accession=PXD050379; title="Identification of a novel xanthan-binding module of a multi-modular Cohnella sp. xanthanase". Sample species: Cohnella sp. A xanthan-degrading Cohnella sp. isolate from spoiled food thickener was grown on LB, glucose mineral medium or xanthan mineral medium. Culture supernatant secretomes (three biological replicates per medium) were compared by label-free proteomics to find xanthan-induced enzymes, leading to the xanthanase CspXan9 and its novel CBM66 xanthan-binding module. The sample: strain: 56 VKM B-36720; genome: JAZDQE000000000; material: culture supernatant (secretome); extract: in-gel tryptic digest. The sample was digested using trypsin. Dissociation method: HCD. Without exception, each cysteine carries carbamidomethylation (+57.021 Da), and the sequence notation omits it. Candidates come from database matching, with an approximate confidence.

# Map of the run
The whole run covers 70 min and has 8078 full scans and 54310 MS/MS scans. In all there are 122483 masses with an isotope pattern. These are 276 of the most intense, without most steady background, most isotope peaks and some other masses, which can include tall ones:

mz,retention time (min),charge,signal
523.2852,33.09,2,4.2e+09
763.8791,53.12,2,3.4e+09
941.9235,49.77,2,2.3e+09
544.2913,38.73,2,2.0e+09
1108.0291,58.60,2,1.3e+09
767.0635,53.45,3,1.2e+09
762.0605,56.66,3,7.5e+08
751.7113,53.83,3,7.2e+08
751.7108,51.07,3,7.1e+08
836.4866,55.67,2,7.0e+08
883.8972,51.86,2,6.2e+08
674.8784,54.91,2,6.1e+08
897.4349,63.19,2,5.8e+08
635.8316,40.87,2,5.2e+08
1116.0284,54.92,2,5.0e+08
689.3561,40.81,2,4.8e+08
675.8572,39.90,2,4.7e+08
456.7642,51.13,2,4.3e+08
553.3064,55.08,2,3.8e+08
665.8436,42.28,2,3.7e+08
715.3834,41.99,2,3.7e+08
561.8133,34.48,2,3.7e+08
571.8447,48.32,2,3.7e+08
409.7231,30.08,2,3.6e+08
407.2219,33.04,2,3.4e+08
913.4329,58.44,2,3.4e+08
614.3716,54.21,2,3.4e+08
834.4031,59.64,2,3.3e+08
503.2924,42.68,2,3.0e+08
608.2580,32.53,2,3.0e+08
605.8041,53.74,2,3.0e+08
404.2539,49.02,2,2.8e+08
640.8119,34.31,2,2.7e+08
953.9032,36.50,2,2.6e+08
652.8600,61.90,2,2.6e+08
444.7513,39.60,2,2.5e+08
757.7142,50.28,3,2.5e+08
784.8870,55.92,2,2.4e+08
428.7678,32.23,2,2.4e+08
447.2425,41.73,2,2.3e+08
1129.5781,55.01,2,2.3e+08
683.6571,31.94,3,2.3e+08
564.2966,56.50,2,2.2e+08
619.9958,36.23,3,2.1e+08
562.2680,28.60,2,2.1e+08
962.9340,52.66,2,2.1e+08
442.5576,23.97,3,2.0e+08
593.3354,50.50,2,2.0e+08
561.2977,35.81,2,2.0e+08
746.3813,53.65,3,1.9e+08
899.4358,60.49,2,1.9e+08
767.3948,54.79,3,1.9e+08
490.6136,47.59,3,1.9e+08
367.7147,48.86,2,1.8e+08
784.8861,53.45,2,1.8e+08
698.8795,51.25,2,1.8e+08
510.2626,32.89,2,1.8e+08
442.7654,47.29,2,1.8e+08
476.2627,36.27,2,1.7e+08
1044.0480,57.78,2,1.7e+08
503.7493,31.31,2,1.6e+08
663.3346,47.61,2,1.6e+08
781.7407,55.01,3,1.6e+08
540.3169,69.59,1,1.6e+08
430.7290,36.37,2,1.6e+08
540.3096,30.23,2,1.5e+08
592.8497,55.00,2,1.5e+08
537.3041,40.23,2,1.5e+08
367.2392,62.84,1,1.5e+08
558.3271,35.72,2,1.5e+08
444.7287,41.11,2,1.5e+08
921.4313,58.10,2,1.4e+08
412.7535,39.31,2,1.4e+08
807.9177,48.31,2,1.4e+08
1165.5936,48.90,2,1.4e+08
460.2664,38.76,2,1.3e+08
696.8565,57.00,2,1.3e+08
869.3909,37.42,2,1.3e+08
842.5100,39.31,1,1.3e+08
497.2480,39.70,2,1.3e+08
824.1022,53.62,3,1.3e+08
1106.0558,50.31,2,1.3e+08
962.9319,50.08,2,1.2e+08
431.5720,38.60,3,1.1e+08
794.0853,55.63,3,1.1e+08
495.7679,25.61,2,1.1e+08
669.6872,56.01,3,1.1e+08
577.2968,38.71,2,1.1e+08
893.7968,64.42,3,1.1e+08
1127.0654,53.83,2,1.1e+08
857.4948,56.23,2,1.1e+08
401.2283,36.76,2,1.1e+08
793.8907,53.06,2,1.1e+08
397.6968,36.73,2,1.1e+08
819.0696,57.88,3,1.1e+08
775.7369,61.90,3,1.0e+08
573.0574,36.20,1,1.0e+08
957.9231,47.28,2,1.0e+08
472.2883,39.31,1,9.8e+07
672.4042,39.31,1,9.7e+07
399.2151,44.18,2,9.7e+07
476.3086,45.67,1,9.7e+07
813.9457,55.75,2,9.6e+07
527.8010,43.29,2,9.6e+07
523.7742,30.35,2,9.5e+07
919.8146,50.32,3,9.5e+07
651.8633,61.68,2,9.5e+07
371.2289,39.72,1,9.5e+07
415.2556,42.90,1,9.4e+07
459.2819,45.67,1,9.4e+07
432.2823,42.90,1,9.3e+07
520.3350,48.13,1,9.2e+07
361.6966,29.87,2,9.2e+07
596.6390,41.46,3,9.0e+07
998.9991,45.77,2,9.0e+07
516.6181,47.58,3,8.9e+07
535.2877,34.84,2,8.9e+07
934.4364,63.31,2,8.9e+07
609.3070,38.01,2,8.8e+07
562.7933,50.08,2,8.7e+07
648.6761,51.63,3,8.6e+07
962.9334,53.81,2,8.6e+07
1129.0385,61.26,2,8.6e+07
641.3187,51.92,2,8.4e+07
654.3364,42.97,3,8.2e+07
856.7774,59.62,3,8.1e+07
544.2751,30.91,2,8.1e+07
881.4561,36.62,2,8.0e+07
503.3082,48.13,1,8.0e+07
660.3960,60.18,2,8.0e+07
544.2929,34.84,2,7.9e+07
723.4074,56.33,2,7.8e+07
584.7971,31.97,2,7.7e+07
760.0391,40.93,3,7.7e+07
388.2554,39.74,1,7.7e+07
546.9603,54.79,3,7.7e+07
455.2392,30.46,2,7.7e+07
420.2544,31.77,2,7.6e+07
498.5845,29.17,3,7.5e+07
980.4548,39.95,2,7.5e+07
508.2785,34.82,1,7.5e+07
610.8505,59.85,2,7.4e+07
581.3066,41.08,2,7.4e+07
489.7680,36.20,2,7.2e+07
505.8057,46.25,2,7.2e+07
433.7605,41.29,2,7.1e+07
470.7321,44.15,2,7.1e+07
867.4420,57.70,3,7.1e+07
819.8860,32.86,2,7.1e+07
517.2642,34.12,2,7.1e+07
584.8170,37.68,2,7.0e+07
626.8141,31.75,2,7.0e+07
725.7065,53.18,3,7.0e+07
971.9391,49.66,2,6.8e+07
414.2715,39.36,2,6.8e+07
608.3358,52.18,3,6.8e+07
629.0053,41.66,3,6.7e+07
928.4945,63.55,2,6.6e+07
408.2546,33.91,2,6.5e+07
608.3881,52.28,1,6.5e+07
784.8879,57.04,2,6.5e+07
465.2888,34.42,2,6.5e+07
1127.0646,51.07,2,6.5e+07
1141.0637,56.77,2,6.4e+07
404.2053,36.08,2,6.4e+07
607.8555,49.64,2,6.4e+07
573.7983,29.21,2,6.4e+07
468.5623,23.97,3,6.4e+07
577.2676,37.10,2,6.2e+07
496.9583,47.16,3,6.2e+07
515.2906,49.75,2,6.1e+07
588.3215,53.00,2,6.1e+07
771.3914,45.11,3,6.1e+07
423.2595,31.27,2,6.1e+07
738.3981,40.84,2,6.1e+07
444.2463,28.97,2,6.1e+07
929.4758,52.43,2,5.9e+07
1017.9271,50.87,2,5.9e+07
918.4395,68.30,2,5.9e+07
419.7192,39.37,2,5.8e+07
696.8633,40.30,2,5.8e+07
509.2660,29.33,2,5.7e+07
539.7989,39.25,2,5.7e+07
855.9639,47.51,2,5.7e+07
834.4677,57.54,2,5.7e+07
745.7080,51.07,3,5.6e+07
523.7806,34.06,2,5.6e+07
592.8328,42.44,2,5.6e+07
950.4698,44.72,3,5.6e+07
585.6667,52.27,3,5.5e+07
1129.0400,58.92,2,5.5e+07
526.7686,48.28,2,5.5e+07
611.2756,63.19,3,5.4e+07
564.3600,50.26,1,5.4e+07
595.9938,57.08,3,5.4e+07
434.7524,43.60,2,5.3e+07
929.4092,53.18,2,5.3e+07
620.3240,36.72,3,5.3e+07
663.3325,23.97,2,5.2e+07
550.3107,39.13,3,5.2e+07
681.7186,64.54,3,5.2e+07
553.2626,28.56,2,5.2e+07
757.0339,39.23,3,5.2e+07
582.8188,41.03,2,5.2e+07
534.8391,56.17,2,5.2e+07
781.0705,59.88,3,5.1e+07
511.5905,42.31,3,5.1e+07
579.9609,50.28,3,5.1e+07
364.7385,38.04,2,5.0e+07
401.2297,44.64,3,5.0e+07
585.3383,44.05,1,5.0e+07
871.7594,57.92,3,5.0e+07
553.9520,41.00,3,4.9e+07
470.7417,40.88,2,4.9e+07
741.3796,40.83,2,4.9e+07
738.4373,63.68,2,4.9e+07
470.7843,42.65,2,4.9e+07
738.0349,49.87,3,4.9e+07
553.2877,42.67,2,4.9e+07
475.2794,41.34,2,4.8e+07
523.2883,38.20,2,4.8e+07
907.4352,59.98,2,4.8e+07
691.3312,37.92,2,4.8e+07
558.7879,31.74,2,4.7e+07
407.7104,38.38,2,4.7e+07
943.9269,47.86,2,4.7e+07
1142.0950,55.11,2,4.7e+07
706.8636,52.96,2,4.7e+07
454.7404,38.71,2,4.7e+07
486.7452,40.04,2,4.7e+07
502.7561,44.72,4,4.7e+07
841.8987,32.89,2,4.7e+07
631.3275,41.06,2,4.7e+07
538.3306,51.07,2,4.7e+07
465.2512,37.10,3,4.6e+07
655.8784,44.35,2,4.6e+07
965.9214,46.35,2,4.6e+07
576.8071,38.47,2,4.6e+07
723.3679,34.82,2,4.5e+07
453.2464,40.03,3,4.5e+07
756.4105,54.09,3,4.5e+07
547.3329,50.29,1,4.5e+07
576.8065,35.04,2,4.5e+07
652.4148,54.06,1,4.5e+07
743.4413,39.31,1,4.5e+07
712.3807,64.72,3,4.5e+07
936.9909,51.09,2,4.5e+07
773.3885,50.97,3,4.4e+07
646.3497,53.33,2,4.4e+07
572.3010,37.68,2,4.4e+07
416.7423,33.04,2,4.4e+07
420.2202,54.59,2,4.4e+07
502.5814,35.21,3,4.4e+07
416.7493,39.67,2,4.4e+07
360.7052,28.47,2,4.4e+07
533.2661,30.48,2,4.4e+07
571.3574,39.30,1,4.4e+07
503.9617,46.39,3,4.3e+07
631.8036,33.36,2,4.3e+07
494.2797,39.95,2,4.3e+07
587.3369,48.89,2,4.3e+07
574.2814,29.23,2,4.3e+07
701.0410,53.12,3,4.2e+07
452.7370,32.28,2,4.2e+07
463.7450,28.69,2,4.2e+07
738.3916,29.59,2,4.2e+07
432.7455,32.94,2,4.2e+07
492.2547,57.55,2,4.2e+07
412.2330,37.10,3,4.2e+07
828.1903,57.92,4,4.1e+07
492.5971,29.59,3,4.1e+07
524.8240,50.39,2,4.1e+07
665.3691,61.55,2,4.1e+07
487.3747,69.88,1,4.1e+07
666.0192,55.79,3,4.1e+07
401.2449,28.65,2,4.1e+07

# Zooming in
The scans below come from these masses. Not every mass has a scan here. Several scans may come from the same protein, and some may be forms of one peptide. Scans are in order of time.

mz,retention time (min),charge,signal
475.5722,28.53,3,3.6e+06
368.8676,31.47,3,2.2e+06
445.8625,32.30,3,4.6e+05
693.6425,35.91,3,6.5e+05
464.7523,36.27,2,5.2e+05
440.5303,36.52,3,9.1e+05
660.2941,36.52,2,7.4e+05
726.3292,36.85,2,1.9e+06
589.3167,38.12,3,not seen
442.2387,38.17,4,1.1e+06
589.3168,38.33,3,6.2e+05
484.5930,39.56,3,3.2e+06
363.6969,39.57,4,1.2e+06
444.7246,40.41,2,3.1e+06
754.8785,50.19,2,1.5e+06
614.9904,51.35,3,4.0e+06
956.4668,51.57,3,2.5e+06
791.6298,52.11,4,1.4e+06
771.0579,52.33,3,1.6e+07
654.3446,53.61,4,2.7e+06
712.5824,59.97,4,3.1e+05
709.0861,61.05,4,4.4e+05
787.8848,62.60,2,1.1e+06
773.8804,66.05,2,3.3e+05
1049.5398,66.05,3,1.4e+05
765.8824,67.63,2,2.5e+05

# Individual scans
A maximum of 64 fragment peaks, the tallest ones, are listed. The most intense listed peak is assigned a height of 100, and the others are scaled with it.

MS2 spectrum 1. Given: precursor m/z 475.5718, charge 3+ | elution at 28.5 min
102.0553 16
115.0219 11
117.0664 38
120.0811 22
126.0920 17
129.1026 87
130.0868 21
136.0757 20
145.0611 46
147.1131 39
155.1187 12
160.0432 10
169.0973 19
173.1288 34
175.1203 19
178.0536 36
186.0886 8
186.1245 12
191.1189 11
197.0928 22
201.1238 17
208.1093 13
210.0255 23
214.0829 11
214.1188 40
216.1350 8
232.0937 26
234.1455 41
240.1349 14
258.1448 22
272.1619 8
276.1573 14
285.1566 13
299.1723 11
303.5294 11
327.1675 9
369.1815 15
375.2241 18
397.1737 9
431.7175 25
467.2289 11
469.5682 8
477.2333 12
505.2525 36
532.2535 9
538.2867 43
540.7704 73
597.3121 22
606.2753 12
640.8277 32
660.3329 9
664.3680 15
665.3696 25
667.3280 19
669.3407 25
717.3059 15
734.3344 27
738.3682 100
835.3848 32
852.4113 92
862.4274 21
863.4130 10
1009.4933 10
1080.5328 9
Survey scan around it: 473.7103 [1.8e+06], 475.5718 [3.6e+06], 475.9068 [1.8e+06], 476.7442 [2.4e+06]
Best hit: SGSLAFKQENESK, 99%
From: Chaperone protein HtpG (htpG, A0ABT6TJ15, Cohnella hashimotonis)
Explained peaks: 147.1131 is y1; 234.1455 is y2; 477.2333 is y4; 606.2753 is y5; 734.3344 is y6; 862.4274 is y7; 431.7175 is y7²⁺; 1009.4933 is y8; 505.2525 is y8²⁺; 1080.5328 is y9; 540.7704 is y9²⁺; 597.3121 is y10²⁺; 640.8277 is y11²⁺; 669.3407 is y12²⁺; 145.0611 is b2; 232.0937 is b3; 129.1026 is y1-H2O; 130.0868 is y1-NH3; 216.1350 is y2-H2O; 717.3059 is y6-NH3; 532.2535 is y9-NH3²⁺; 660.3329 is y12-H2O²⁺; 214.0829 is b3-H2O; 327.1675 is b4-H2O; 117.0664 is a2; 469.5682 is precursor-H2O³⁺; 173.1288 is int. SL-CO; 201.1238 is int. SL; 240.1349 is int. GSL-H2O; 258.1448 is int. GSL; 272.1619 is int. SLA; 102.0553 is Imm-E; 120.0811 is Imm-F

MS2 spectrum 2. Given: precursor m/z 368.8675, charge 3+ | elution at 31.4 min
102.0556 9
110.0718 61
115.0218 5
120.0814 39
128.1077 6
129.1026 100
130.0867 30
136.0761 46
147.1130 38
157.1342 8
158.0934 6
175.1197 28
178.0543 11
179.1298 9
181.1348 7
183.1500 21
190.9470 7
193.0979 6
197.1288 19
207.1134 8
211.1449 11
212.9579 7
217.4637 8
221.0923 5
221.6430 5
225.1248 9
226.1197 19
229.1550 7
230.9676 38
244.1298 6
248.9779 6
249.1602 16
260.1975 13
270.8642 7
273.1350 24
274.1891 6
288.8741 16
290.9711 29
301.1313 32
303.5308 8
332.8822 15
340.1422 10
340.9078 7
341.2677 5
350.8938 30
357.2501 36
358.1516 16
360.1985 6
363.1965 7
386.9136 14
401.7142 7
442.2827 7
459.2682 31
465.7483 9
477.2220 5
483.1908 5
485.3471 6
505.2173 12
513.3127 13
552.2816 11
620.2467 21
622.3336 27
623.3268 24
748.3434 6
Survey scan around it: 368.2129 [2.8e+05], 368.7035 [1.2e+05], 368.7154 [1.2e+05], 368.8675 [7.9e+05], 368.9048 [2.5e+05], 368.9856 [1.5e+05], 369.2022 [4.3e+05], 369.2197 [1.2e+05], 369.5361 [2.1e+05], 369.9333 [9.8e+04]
Best hit: HYGFDKPLK, 99%
From: Chaperone protein HtpG (htpG, A0ABT6TJ15, Cohnella hashimotonis)
Explained peaks: 147.1130 is y1; 260.1975 is y2; 357.2501 is y3; 179.1298 is y3²⁺; 485.3471 is y4; 301.1313 is b2; 358.1516 is b3; 505.2173 is b4; 620.2467 is b5; 748.3434 is b6; 129.1026 is y1-H2O; 130.0867 is y1-NH3; 340.1422 is b3-H2O; 273.1350 is a2; 477.2220 is a4; 483.1908 is int. YGFD; 110.0718 is Imm-H; 120.0814 is Imm-F; 136.0761 is Imm-Y

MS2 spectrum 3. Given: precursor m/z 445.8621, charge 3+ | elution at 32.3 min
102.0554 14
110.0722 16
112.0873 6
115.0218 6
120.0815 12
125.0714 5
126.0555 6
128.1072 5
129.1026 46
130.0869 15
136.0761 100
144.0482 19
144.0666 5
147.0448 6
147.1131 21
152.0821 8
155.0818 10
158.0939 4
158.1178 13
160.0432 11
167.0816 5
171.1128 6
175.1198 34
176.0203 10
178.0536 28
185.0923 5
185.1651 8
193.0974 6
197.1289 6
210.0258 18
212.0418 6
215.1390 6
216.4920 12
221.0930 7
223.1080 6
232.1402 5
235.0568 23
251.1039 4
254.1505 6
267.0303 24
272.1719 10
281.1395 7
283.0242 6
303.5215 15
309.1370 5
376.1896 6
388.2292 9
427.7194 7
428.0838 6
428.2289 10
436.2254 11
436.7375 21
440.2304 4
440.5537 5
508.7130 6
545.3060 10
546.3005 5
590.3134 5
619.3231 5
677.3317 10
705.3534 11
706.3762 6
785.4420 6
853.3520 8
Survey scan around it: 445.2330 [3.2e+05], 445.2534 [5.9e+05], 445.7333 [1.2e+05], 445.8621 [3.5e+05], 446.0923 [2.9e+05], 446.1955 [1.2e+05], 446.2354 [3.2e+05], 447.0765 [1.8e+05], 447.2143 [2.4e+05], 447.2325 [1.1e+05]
Best hit: YGVYSDYGM[+15.9949]HK, 90%
From: Chaperone protein HtpG (htpG, A0ABT6TJ15, Cohnella hashimotonis)
Explained peaks: 147.1131 is y1; 853.3520 is y7; 508.7130 is y8²⁺; 221.0930 is b2; 129.1026 is y1-H2O; 130.0869 is y1-NH3; 193.0974 is a2; 110.0722 is Imm-H; 136.0761 is Imm-Y

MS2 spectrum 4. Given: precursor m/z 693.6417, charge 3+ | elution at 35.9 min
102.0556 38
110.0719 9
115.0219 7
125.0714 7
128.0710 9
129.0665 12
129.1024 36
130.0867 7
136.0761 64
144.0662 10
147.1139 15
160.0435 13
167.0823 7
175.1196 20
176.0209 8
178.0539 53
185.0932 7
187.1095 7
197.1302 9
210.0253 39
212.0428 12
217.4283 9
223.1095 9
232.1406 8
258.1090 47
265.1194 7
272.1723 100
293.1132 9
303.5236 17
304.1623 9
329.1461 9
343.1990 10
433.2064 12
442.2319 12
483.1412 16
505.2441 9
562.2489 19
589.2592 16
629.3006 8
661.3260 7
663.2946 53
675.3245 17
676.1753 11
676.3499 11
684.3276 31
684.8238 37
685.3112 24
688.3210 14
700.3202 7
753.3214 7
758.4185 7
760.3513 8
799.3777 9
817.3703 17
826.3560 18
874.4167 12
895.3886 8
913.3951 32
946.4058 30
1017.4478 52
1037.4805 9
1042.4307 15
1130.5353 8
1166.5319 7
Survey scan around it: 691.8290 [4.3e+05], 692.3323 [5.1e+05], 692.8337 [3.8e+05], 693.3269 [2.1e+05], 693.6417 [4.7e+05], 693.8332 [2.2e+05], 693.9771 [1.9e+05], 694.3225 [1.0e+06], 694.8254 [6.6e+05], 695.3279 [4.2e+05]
Best hit: LKEGTESEYESYTEEER, 99%
From: Chaperone protein HtpG (htpG, A0ABT6TJ15, Cohnella hashimotonis)
Explained peaks: 175.1196 is y1; 304.1623 is y2; 433.2064 is y3; 562.2489 is y4; 663.2946 is y5; 826.3560 is y6; 913.3951 is y7; 1042.4307 is y8; 874.4167 is b8; 1037.4805 is b9; 1166.5319 is b10; 895.3886 is y7-H2O; 102.0556 is Imm-E; 136.0761 is Imm-Y

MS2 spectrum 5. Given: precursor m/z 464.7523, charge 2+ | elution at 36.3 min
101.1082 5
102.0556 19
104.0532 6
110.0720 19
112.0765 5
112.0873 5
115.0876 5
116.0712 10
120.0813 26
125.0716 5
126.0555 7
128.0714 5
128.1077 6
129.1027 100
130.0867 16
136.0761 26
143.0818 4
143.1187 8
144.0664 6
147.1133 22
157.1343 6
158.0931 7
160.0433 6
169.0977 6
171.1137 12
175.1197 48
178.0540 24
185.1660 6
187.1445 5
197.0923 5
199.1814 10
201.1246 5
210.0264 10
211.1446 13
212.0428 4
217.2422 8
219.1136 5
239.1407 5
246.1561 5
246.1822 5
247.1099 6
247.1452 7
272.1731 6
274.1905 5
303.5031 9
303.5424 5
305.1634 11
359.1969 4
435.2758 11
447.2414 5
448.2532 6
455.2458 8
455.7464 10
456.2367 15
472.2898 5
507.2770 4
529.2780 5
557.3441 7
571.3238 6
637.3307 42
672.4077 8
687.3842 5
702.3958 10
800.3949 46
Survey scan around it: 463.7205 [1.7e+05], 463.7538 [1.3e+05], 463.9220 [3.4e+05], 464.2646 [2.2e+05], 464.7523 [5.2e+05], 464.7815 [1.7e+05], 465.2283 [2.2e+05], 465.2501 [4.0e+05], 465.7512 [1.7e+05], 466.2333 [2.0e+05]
Best hit: KYSDFIR, 75%
From: Chaperone protein HtpG (htpG, A0ABT6TJ15, Cohnella hashimotonis), if the peptide is right
Explained peaks: 175.1197 is y1; 435.2758 is y3; 637.3307 is y5; 800.3949 is y6; 158.0931 is y1-NH3; 101.1082 is a1; 455.7464 is precursor-H2O²⁺; 456.2367 is precursor-NH3²⁺; 112.0873 is Imm-R-NH3; 120.0813 is Imm-F; 136.0761 is Imm-Y

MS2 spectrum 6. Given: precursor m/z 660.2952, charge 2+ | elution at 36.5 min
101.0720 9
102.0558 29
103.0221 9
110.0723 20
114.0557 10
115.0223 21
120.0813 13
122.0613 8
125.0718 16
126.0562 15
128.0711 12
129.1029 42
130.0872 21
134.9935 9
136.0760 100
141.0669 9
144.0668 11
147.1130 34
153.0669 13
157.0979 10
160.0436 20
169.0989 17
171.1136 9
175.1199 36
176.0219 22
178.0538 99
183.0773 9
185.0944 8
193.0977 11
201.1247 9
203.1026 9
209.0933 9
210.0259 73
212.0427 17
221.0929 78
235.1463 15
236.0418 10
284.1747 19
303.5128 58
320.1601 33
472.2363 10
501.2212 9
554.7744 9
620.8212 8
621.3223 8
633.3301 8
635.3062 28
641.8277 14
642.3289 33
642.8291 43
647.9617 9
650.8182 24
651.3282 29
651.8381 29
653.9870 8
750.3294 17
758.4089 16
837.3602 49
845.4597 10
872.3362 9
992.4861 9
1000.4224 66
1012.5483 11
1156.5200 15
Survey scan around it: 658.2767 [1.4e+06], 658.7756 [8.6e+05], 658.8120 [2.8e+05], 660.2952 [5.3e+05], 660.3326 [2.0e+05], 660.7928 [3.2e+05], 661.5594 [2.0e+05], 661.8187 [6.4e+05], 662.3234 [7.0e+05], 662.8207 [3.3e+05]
Relative to scan 3, the neutral mass is about 15.99 Da lighter. Recurring here: that scan's b2 and y1. Shifted by that mass: that scan's y7 to 837.3602.
Best hit: YGVYSDYGMHK, 99%
From: Chaperone protein HtpG (htpG, A0ABT6TJ15, Cohnella hashimotonis)
Explained peaks: 147.1130 is y1; 284.1747 is y2; 472.2363 is y4; 635.3062 is y5; 750.3294 is y6; 837.3602 is y7; 1000.4224 is y8; 1156.5200 is y10; 221.0929 is b2; 320.1601 is b3; 129.1029 is y1-H2O; 130.0872 is y1-NH3; 193.0977 is a2; 110.0723 is Imm-H; 136.0760 is Imm-Y

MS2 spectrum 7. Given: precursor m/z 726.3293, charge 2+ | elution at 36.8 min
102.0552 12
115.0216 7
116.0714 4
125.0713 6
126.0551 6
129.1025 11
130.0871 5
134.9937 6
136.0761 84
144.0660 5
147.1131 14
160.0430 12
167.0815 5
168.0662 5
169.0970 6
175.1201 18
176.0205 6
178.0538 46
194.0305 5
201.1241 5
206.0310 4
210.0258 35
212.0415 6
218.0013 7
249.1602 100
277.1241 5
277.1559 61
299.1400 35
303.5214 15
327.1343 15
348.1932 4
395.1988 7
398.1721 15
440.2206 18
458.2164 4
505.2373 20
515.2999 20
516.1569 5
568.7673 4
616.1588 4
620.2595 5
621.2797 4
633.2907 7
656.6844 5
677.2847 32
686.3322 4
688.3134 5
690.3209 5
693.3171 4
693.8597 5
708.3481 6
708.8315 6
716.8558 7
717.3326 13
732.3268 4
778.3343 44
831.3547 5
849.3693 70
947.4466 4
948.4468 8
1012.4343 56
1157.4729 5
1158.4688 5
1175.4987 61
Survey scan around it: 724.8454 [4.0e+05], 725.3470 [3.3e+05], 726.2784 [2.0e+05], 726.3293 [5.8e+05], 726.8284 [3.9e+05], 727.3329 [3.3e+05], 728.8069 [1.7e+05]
Best hit: YIYYATGDSNER, 99%
From: Chaperone protein HtpG (htpG, A0ABT6TJ15, Cohnella hashimotonis)
Explained peaks: 175.1201 is y1; 505.2373 is y4; 620.2595 is y5; 677.2847 is y6; 778.3343 is y7; 849.3693 is y8; 1012.4343 is y9; 1175.4987 is y10; 277.1559 is b2; 440.2206 is b3; 831.3547 is y8-H2O; 1157.4729 is y10-H2O; 1158.4688 is y10-NH3; 249.1602 is a2; 299.1400 is int. YY-CO; 327.1343 is int. YY; 398.1721 is int. YYA; 102.0552 is Imm-E; 136.0761 is Imm-Y

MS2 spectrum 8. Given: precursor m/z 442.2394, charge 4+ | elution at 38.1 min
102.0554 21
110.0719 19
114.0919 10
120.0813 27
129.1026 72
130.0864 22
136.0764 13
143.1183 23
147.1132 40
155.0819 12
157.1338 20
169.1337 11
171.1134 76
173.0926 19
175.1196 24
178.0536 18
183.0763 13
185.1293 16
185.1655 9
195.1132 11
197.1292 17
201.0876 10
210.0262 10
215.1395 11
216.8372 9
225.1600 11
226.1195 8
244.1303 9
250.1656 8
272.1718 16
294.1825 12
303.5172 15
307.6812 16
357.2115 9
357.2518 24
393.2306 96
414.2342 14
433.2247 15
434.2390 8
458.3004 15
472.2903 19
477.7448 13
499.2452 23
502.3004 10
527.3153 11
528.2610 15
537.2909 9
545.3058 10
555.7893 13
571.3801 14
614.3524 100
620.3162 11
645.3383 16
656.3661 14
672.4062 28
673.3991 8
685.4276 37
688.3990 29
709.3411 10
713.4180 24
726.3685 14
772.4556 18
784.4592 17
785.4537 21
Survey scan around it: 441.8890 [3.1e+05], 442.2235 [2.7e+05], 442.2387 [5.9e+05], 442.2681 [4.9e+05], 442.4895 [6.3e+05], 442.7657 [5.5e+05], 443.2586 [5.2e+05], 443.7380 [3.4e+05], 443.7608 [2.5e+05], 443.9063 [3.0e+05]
Best hit: ADKVLEINTHHDVFK, 99%
From: Chaperone protein HtpG (htpG, A0ABT6TJ15, Cohnella hashimotonis)
Explained peaks: 147.1132 is y1; 294.1825 is y2; 197.1292 is y3²⁺; 645.3383 is y5; 499.2452 is y8²⁺; 555.7893 is y9²⁺; 620.3162 is y10²⁺; 414.2342 is b4; 527.3153 is b5; 656.3661 is b6; 129.1026 is y1-H2O; 130.0864 is y1-NH3; 433.2247 is y7-H2O²⁺; 102.0554 is Imm-E; 110.0719 is Imm-H; 120.0813 is Imm-F

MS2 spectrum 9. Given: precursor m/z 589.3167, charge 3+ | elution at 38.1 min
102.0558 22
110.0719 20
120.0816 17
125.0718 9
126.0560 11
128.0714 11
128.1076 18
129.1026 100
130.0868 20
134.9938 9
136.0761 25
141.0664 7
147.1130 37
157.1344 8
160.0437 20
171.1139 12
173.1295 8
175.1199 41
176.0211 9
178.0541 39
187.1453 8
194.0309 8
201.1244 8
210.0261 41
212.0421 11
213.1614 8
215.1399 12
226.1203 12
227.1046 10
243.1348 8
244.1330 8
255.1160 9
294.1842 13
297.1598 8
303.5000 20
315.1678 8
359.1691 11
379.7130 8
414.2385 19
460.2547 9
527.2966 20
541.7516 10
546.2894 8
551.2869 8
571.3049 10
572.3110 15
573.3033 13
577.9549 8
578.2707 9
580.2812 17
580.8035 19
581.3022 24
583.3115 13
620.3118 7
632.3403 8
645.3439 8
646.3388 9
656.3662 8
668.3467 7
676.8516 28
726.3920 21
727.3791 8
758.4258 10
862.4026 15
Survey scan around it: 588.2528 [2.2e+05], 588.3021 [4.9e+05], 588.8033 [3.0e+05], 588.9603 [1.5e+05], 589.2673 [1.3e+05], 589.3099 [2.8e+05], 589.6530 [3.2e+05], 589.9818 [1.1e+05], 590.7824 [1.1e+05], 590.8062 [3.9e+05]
The same neutral mass as scan 8, in a different charge state and at about the same time. Shared peaks include that scan's b4, b6, y1, y2, y5 and y10²⁺.
Best hit: ADKVLEINTHHDVFK, 99%
From: Chaperone protein HtpG (htpG, A0ABT6TJ15, Cohnella hashimotonis)
Explained peaks: 147.1130 is y1; 294.1842 is y2; 645.3439 is y5; 620.3118 is y10²⁺; 676.8516 is y11²⁺; 726.3920 is y12²⁺; 527.2966 is y13³⁺; 315.1678 is b3; 414.2385 is b4; 656.3662 is b6; 129.1026 is y1-H2O; 130.0868 is y1-NH3; 668.3467 is y11-NH3²⁺; 297.1598 is b3-H2O; 583.3115 is precursor-H2O³⁺; 102.0558 is Imm-E; 110.0719 is Imm-H; 120.0816 is Imm-F

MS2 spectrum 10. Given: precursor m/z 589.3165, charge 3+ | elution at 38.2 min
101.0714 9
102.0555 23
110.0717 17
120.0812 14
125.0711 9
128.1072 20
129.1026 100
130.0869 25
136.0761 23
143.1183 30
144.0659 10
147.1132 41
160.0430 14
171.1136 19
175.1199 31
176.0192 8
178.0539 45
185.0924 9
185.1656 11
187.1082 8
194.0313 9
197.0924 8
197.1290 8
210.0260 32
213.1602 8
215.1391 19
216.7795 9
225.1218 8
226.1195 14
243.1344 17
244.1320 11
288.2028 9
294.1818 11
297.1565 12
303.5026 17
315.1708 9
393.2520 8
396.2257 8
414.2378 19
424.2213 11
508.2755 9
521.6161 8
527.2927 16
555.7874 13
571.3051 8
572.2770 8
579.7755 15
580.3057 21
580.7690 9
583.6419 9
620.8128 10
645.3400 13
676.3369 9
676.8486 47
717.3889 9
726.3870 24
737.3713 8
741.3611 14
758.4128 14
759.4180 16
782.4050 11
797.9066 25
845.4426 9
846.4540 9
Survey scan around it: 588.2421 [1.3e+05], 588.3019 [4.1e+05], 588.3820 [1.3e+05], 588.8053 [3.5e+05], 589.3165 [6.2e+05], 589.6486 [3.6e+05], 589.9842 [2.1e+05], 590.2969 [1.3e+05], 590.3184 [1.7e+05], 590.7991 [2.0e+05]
The same precursor as scan 9 and at about the same time. Recurring here: that scan's b3, b4, y1, y2, y5, y11²⁺, y12²⁺ and y13³⁺.
Best hit: ADKVLEINTHHDVFK, 99%
From: Chaperone protein HtpG (htpG, A0ABT6TJ15, Cohnella hashimotonis)
Explained peaks: 147.1132 is y1; 294.1818 is y2; 393.2520 is y3; 197.1290 is y3²⁺; 508.2755 is y4; 645.3400 is y5; 782.4050 is y6; 555.7874 is y9²⁺; 676.8486 is y11²⁺; 726.3870 is y12²⁺; 527.2927 is y13³⁺; 315.1708 is b3; 414.2378 is b4; 129.1026 is y1-H2O; 130.0869 is y1-NH3; 717.3889 is y12-H2O²⁺; 297.1565 is b3-H2O; 396.2257 is b4-H2O; 583.6419 is precursor-NH3³⁺; 102.0555 is Imm-E; 110.0717 is Imm-H; 120.0812 is Imm-F

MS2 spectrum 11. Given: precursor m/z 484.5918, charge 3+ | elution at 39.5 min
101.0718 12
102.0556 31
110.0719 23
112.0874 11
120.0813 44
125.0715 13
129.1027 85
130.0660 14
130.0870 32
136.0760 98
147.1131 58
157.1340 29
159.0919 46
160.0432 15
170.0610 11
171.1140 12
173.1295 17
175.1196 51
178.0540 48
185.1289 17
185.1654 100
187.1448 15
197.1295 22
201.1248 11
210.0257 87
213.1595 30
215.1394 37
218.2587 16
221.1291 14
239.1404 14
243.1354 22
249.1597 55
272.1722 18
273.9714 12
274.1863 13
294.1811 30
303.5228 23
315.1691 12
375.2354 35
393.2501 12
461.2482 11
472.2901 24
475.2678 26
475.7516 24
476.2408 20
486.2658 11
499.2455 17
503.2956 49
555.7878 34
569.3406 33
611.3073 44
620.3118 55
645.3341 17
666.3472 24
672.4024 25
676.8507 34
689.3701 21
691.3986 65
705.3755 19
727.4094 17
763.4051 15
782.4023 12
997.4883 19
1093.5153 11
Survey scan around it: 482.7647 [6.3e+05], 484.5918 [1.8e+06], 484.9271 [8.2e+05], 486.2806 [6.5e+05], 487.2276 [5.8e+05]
Against scan 10, this peptide measures about 314.17 Da lighter. Shared peaks include that scan's y1, y2, y3, y3²⁺, y5, y6, y9²⁺ and y11²⁺.
Best hit: VLEINTHHDVFK, 90%
From: Chaperone protein HtpG (htpG, A0ABT6TJ15, Cohnella hashimotonis)
Explained peaks: 147.1131 is y1; 294.1811 is y2; 393.2501 is y3; 197.1295 is y3²⁺; 645.3341 is y5; 782.4023 is y6; 997.4883 is y8; 499.2455 is y8²⁺; 555.7878 is y9²⁺; 620.3118 is y10²⁺; 676.8507 is y11²⁺; 213.1595 is b2; 129.1027 is y1-H2O; 130.0870 is y1-NH3; 611.3073 is y10-H2O²⁺; 185.1654 is a2; 102.0556 is Imm-E; 110.0719 is Imm-H; 120.0813 is Imm-F

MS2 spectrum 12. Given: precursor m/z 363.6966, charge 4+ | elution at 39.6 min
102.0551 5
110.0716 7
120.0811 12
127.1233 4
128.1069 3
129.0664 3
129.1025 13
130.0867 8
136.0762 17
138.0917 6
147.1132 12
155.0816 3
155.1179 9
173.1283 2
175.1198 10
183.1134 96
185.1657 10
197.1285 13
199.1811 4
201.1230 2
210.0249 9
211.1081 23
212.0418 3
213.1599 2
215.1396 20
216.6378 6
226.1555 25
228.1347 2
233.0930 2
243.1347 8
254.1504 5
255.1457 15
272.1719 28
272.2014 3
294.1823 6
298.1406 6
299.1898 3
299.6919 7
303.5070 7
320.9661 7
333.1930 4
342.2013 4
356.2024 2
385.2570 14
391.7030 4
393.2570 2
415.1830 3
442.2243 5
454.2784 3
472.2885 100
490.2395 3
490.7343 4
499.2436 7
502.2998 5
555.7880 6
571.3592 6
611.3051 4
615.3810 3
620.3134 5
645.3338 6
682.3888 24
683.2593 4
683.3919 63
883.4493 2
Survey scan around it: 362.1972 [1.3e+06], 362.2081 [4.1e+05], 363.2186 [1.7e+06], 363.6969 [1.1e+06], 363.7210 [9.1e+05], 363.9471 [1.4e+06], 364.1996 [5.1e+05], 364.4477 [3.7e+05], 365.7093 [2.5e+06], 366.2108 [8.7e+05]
The same neutral mass as scan 11, in a different charge state and at about the same time. Shared peaks include scan 11's y1, y2, y3, y3²⁺, y5, y8²⁺, y9²⁺ and y10²⁺.
Best hit: VLEINTHHDVFK, 99%
From: Chaperone protein HtpG (htpG, A0ABT6TJ15, Cohnella hashimotonis)
Explained peaks: 147.1132 is y1; 294.1823 is y2; 393.2570 is y3; 197.1285 is y3²⁺; 645.3338 is y5; 391.7030 is y6²⁺; 883.4493 is y7; 442.2243 is y7²⁺; 499.2436 is y8²⁺; 555.7880 is y9²⁺; 620.3134 is y10²⁺; 213.1599 is b2; 342.2013 is b3; 129.1025 is y1-H2O; 130.0867 is y1-NH3; 490.2395 is y8-H2O²⁺; 490.7343 is y8-NH3²⁺; 611.3051 is y10-H2O²⁺; 185.1657 is a2; 102.0551 is Imm-E; 110.0716 is Imm-H; 120.0811 is Imm-F

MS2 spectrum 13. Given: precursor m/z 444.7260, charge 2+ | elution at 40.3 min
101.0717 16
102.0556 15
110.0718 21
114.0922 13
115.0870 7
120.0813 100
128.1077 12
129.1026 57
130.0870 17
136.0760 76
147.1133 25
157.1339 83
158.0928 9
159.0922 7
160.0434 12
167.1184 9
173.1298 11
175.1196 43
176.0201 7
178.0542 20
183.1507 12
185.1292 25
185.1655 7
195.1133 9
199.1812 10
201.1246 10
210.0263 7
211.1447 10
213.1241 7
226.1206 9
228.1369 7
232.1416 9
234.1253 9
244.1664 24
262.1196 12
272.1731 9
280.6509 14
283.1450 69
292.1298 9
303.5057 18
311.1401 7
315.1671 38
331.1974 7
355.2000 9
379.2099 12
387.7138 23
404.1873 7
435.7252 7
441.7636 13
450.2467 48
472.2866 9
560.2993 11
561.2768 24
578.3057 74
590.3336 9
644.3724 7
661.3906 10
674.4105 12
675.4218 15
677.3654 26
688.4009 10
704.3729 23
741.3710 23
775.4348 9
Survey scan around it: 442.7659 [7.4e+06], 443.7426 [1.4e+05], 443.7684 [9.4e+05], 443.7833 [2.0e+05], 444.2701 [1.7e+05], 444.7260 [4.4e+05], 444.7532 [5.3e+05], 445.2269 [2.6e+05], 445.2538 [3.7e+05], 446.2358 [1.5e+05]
Best hit: FYQAFGR, 98%
From: Chaperone protein HtpG (htpG, A0ABT6TJ15, Cohnella hashimotonis)
Explained peaks: 175.1196 is y1; 232.1416 is y2; 379.2099 is y3; 450.2467 is y4; 578.3057 is y5; 741.3710 is y6; 311.1401 is b2; 158.0928 is y1-NH3; 561.2768 is y5-NH3; 283.1450 is a2; 101.0717 is Imm-Q; 120.0813 is Imm-F; 136.0760 is Imm-Y

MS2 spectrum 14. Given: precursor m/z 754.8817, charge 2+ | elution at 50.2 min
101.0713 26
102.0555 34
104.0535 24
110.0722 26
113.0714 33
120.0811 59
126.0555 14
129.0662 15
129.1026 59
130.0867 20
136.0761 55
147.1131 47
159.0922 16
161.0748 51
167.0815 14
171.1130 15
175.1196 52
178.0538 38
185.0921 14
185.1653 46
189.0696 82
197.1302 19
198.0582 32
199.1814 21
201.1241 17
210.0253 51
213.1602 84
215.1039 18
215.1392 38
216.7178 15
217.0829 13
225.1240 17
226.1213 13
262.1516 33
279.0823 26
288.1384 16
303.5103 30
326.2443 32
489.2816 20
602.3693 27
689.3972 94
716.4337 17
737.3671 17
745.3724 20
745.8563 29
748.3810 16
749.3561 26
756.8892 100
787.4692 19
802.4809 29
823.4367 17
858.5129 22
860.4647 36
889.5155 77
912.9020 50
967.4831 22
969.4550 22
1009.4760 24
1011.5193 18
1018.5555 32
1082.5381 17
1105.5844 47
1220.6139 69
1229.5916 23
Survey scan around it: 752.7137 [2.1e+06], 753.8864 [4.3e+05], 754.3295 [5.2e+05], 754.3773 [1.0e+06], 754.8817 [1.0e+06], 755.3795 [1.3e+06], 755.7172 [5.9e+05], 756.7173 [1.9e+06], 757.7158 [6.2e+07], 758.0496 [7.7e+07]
Best hit: GMVDSESLSLNISR with an M+1 precursor, 99%
From: Chaperone protein HtpG (htpG, A0ABT6TJ15, Cohnella hashimotonis)
Explained peaks: 175.1196 is y1; 262.1516 is y2; 489.2816 is y4; 602.3693 is y5; 689.3972 is y6; 802.4809 is y7; 889.5155 is y8; 1018.5555 is y9; 1105.5844 is y10; 1220.6139 is y11; 189.0696 is b2; 288.1384 is b3; 161.0748 is a2; 745.3724 is precursor-H2O²⁺; 745.8563 is precursor-NH3²⁺; 102.0555 is Imm-E; 104.0535 is Imm-M

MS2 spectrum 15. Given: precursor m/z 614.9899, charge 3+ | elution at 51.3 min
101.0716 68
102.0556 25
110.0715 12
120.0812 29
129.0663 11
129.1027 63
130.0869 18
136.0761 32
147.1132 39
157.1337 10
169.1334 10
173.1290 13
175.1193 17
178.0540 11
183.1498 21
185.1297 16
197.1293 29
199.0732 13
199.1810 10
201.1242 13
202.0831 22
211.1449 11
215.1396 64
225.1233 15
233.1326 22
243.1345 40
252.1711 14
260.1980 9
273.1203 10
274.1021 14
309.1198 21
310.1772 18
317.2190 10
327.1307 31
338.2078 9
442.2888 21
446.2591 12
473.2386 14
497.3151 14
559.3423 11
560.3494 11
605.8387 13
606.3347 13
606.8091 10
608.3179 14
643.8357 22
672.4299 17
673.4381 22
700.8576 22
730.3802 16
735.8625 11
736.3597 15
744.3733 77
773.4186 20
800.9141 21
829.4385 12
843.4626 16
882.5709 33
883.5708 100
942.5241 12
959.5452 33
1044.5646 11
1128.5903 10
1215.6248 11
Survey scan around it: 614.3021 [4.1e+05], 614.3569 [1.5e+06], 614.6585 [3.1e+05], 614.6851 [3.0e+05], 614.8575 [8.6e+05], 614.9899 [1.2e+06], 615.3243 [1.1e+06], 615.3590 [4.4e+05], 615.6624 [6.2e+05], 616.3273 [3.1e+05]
Best hit: ELISNASDAIDKIYYK, 99%
From: Chaperone protein HtpG (htpG, A0ABT6TJ15, Cohnella hashimotonis)
Explained peaks: 147.1132 is y1; 310.1772 is y2; 473.2386 is y3; 829.4385 is y6; 942.5241 is y7; 1128.5903 is y9; 1215.6248 is y10; 608.3179 is y10²⁺; 643.8357 is y11²⁺; 700.8576 is y12²⁺; 744.3733 is y13²⁺; 800.9141 is y14²⁺; 243.1345 is b2; 129.1027 is y1-H2O; 130.0869 is y1-NH3; 735.8625 is y13-NH3²⁺; 225.1233 is b2-H2O; 338.2078 is b3-H2O; 102.0556 is a1; 215.1396 is a2; 273.1203 is int. SNA; 274.1021 is int. ASD; 136.0761 is Imm-Y; 736.3597 is y13-NH3²⁺ M+1

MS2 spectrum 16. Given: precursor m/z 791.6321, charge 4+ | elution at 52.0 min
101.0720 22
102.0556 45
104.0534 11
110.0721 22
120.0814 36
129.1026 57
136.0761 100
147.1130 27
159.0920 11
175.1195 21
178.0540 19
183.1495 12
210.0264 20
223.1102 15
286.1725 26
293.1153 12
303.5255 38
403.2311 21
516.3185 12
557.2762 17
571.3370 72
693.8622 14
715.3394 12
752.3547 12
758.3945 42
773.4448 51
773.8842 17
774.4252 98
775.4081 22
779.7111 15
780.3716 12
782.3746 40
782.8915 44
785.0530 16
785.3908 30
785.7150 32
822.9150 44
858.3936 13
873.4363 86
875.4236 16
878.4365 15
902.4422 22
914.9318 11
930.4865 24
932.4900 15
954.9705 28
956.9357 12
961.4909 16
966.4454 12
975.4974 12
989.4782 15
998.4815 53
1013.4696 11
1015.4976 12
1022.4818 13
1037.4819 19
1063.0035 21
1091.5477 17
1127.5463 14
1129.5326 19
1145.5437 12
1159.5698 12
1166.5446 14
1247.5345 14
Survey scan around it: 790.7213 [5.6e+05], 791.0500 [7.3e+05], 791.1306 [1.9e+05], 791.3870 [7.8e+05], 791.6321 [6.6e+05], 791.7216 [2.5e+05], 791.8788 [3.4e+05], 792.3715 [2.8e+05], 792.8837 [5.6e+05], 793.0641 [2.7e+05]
Best hit: LKEGTESEYESYTEEERVNSMVPIWR with an M+2 precursor, 90%
From: Chaperone protein HtpG (htpG, A0ABT6TJ15, Cohnella hashimotonis)
Explained peaks: 175.1195 is y1; 571.3370 is y4; 286.1725 is y4²⁺; 758.3945 is y12²⁺; 822.9150 is y13²⁺; 873.4363 is y14²⁺; 954.9705 is y15²⁺; 998.4815 is y16²⁺; 1063.0035 is y17²⁺; 1037.4819 is b9; 989.4782 is y16-H2O²⁺; 102.0556 is Imm-E; 104.0534 is Imm-M; 136.0761 is Imm-Y; 159.0920 is Imm-W

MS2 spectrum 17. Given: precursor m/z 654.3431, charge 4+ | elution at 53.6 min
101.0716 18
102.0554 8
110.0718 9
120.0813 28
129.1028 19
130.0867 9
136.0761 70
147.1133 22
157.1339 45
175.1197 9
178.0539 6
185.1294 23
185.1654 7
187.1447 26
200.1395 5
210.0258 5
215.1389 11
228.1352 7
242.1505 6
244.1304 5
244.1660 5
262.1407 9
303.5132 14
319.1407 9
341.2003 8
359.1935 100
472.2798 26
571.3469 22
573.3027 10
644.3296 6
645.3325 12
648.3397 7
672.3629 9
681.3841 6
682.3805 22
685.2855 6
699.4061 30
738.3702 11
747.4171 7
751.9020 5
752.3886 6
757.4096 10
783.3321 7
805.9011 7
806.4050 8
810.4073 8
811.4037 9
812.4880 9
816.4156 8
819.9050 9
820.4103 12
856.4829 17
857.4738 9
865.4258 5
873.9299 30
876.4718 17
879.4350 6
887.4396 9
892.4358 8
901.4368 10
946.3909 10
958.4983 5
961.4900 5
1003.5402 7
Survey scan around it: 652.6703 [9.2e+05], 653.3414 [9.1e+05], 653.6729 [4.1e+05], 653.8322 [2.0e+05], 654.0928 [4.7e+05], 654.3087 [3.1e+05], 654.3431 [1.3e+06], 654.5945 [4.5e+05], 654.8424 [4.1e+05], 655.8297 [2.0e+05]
Best hit: ALTDDKLVFNKDDYYIQVIPDK with an M+1 precursor, 99%
From: Chaperone protein HtpG (htpG, A0ABT6TJ15, Cohnella hashimotonis)
Explained peaks: 147.1133 is y1; 262.1407 is y2; 359.1935 is y3; 472.2798 is y4; 571.3469 is y5; 699.4061 is y6; 812.4880 is y7; 805.9011 is y13²⁺; 879.4350 is y14²⁺; 810.4073 is y20³⁺; 185.1294 is b2; 644.3296 is b6; 757.4096 is b7; 856.4829 is b8; 1003.5402 is b9; 738.3702 is b13²⁺; 819.9050 is b14²⁺; 901.4368 is b15²⁺; 752.3886 is b19³⁺; 129.1028 is y1-H2O; 130.0867 is y1-NH3; 244.1304 is y2-H2O; 681.3841 is y6-H2O; 682.3805 is y6-NH3; 341.2003 is y6-H2O²⁺; 811.4037 is b14-NH3²⁺; 892.4358 is b15-H2O²⁺; 157.1339 is a2; 187.1447 is int. LT-CO; 200.1395 is int. QV-CO; 215.1389 is int. LT; 228.1352 is int. QV; 242.1505 is int. IQ; 101.0716 is Imm-Q; 120.0813 is Imm-F; 136.0761 is Imm-Y; 645.3325 is b6 M+1; 806.4050 is y13²⁺ M+1; 820.4103 is b14²⁺ M+1

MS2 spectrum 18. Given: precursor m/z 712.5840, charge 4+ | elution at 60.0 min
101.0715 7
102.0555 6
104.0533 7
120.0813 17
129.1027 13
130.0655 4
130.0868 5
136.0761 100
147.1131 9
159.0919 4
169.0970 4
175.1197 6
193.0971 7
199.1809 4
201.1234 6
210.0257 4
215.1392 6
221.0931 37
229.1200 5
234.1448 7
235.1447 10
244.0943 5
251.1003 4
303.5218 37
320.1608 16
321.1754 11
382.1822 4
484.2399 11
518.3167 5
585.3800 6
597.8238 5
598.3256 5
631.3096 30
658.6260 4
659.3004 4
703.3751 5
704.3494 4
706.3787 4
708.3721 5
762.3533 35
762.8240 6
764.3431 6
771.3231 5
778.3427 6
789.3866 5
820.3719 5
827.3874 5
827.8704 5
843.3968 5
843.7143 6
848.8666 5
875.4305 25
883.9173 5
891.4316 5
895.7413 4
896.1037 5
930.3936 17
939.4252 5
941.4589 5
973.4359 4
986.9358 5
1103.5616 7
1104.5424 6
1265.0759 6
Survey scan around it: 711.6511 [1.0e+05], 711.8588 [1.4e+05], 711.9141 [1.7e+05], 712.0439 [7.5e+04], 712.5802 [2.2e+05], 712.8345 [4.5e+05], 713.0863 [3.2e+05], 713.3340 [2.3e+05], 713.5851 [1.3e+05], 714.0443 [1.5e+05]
Compared with scan 6, this peptide measures about 1527.73 Da heavier. The peaks in common include that scan's b2, b3 and y1.
Best hit: YGVYSDYGM[+15.9949]HKDALQDLLMFYSSK, 99%
From: Chaperone protein HtpG (htpG, A0ABT6TJ15, Cohnella hashimotonis)
Explained peaks: 147.1131 is y1; 234.1448 is y2; 321.1754 is y3; 484.2399 is y4; 631.3096 is y5; 762.3533 is y6; 875.4305 is y7; 1103.5616 is y9; 708.3721 is y12²⁺; 843.3968 is y21³⁺; 221.0931 is b2; 320.1608 is b3; 930.3936 is b16²⁺; 986.9358 is b17²⁺; 129.1027 is y1-H2O; 130.0868 is y1-NH3; 193.0971 is a2; 201.1234 is int. DL-CO; 229.1200 is int. DL; 244.0943 is int. QD; 101.0715 is Imm-Q; 104.0533 is Imm-M; 120.0813 is Imm-F; 136.0761 is Imm-Y

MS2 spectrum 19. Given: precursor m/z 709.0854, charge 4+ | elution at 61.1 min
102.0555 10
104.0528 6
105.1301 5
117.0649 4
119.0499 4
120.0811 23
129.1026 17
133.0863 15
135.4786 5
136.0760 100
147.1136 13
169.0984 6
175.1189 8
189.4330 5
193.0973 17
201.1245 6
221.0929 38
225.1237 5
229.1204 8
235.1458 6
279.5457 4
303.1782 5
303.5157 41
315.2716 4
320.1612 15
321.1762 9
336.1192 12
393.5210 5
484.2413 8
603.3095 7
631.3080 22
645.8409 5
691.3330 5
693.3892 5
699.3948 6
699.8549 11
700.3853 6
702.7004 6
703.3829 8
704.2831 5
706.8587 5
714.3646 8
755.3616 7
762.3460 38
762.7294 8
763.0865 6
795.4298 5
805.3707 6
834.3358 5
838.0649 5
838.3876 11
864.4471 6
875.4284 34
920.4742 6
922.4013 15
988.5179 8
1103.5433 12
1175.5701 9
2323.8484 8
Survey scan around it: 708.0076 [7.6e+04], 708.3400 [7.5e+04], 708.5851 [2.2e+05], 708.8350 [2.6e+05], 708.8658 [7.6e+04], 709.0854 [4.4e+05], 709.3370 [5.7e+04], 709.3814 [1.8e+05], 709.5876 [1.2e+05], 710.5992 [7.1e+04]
Best hit: YGVYSDYGMHKDALQDLLMFYSSK with an M+2 precursor, 90%
From: Chaperone protein HtpG (htpG, A0ABT6TJ15, Cohnella hashimotonis)
Explained peaks: 147.1136 is y1; 321.1762 is y3; 484.2413 is y4; 631.3080 is y5; 762.3460 is y6; 875.4284 is y7; 988.5179 is y8; 1103.5433 is y9; 838.0649 is y21³⁺; 221.0929 is b2; 320.1612 is b3; 922.4013 is b16²⁺; 129.1026 is y1-H2O; 699.8549 is y12-NH3²⁺; 193.0973 is a2; 201.1245 is int. DL-CO; 229.1204 is int. DL; 336.1192 is int. DYG; 104.0528 is Imm-M; 120.0811 is Imm-F; 136.0760 is Imm-Y

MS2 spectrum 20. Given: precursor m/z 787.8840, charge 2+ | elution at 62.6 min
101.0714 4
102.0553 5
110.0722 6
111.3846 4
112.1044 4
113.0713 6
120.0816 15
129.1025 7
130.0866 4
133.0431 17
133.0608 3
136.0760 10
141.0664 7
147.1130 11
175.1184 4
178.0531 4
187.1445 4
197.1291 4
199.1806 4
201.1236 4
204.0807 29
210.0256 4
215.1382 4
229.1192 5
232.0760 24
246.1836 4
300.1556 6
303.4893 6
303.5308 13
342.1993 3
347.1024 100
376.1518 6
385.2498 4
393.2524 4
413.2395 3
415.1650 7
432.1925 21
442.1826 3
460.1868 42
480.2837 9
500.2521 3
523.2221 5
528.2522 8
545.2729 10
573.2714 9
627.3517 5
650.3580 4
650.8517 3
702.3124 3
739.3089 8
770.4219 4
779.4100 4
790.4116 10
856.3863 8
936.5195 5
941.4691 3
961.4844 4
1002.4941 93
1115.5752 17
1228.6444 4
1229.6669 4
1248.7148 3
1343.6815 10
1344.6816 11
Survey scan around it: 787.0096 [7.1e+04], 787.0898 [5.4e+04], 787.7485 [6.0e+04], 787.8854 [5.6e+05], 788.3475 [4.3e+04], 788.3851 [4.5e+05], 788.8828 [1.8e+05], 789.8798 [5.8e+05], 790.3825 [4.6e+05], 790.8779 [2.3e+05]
Best hit: CADLLPDYFSFVK, 99%
From: Chaperone protein HtpG (htpG, A0ABT6TJ15, Cohnella hashimotonis)
Explained peaks: 147.1130 is y1; 246.1836 is y2; 393.2524 is y3; 480.2837 is y4; 627.3517 is y5; 790.4116 is y6; 1002.4941 is y8; 1115.5752 is y9; 1228.6444 is y10; 1343.6815 is y11; 232.0760 is b2; 347.1024 is b3; 460.1868 is b4; 573.2714 is b5; 129.1025 is y1-H2O; 130.0866 is y1-NH3; 442.1826 is b4-H2O; 133.0431 is a1; 204.0807 is a2; 432.1925 is a4; 545.2729 is a5; 201.1236 is int. DL-CO; 229.1192 is int. DL; 300.1556 is int. ADL; 376.1518 is int. PDY; 413.2395 is int. ADLL; 523.2221 is int. PDYF; 120.0816 is Imm-F; 136.0760 is Imm-Y; 1344.6816 is y11 M+1

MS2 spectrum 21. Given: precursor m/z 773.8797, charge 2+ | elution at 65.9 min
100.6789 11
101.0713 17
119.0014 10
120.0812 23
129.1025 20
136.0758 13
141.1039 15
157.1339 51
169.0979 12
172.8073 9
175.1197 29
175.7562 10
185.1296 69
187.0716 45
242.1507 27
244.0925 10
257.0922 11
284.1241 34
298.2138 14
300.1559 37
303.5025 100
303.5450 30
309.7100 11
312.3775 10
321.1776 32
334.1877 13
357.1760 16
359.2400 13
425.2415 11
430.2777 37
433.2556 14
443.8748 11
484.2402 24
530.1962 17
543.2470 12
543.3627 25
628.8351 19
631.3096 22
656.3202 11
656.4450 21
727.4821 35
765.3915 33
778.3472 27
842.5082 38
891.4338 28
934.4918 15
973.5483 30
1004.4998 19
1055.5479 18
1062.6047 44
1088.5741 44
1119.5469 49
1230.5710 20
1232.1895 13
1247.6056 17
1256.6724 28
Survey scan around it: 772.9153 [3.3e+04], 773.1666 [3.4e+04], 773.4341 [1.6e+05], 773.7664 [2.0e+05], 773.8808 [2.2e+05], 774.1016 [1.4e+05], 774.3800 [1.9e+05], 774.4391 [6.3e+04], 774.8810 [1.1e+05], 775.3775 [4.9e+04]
Against scan 18, this peptide measures about 1300.56 Da lighter. Shared peaks include scan 18's y3, y4 and y5.
Best hit: DALQDLLM[+15.9949]FYSSK, 99%
From: Chaperone protein HtpG (htpG, A0ABT6TJ15, Cohnella hashimotonis)
Explained peaks: 321.1776 is y3; 484.2402 is y4; 631.3096 is y5; 778.3472 is y6; 891.4338 is y7; 1004.4998 is y8; 1119.5469 is y9; 1247.6056 is y10; 187.0716 is b2; 300.1559 is b3; 543.2470 is b5; 656.3202 is b6; 129.1025 is y1-H2O; 1055.5479 is y9-CH4SO; 1230.5710 is y10-NH3; 357.1760 is int. LQD; 101.0713 is Imm-Q; 120.0812 is Imm-F; 136.0758 is Imm-Y

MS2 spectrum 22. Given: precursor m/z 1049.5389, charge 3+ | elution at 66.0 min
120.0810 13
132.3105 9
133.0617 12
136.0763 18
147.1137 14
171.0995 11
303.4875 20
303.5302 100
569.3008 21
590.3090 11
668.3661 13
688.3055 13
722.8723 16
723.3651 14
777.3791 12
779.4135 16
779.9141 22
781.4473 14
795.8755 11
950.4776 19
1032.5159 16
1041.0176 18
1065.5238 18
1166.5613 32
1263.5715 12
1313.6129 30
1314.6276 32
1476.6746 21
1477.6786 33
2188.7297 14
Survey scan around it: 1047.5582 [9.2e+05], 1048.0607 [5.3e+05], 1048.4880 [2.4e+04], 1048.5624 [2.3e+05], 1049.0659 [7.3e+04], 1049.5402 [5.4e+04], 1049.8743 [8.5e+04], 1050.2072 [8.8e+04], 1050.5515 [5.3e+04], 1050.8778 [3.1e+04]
Best hit: LPQTELVADKGYEILYFTDDIDEFAIK, 90%
From: Chaperone protein HtpG (htpG, A0ABT6TJ15, Cohnella hashimotonis)
Explained peaks: 147.1137 is y1; 950.4776 is y8; 1065.5238 is y9; 1166.5613 is y10; 1313.6129 is y11; 1476.6746 is y12; 569.3008 is b5; 781.4473 is b7; 722.8723 is b13²⁺; 779.4135 is b14²⁺; 590.3090 is y5-NH3; 668.3661 is int. PQTELV; 120.0810 is Imm-F; 136.0763 is Imm-Y; 779.9141 is b14²⁺ M+1; 1314.6276 is y11 M+1; 1477.6786 is y12 M+1

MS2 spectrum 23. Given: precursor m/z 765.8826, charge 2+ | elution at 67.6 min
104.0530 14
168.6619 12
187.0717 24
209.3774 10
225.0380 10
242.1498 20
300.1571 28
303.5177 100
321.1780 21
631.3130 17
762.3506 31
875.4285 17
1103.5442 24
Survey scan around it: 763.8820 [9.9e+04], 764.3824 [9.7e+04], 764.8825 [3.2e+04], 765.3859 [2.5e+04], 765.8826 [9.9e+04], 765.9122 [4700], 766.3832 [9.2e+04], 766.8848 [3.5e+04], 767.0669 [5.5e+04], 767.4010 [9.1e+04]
Against scan 21, the neutral mass is about 15.99 Da lighter. The peaks in common include scan 21's b2, b3, y3 and y5. Moved by the same mass: that scan's y6 to 762.3506, y7 to 875.4285, y9 to 1103.5442.
Best hit: DALQDLLMFYSSK, 99%
From: Chaperone protein HtpG (htpG, A0ABT6TJ15, Cohnella hashimotonis)
Explained peaks: 321.1780 is y3; 631.3130 is y5; 762.3506 is y6; 875.4285 is y7; 1103.5442 is y9; 187.0717 is b2; 300.1571 is b3; 242.1498 is int. LQ; 104.0530 is Imm-M

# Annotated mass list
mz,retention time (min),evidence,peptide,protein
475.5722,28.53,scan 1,SGSLAFKQENESK,htpG
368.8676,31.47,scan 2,HYGFDKPLK,htpG
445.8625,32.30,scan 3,YGVYSDYGM[+15.9949]HK,htpG
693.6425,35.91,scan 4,LKEGTESEYESYTEEER,htpG
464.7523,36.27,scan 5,KYSDFIR (uncertain),"htpG, if the peptide is right"
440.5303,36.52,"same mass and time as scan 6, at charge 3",YGVYSDYGMHK,htpG
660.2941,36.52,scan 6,YGVYSDYGMHK,htpG
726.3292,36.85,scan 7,YIYYATGDSNER,htpG
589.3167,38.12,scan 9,ADKVLEINTHHDVFK,htpG
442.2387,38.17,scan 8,ADKVLEINTHHDVFK,htpG
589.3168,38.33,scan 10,ADKVLEINTHHDVFK,htpG
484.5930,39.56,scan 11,VLEINTHHDVFK,htpG
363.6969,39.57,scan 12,VLEINTHHDVFK,htpG
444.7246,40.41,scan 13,FYQAFGR,htpG
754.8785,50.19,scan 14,GMVDSESLSLNISR with an M+1 precursor,htpG
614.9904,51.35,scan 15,ELISNASDAIDKIYYK,htpG
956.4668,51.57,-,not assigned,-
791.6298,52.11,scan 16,LKEGTESEYESYTEEERVNSMVPIWR with an M+2 precursor,htpG
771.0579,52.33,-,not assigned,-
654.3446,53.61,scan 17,ALTDDKLVFNKDDYYIQVIPDK with an M+1 precursor,htpG
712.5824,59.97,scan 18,YGVYSDYGM[+15.9949]HKDALQDLLMFYSSK,htpG
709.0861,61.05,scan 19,YGVYSDYGMHKDALQDLLMFYSSK with an M+2 precursor,htpG
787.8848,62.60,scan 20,CADLLPDYFSFVK,htpG
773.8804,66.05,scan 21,DALQDLLM[+15.9949]FYSSK,htpG
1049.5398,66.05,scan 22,LPQTELVADKGYEILYFTDDIDEFAIK,htpG
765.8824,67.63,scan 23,DALQDLLMFYSSK,htpG

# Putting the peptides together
- Scans 1, 2, 3, 4, 6, 7, 8, 9, 10, 11, 12, 13, 14, 15, 16, 17, 18, 19, 20, 21, 22 and 23: 16 peptides of Chaperone protein HtpG (htpG, A0ABT6TJ15, Cohnella hashimotonis). These scans cover residues 31-68, 97-109, 215-240, 259-267, 315-341, 379-385, 389-412, 432-443, 447-473 and 565-579 of its 626 residues. Scan 5 may belong here too.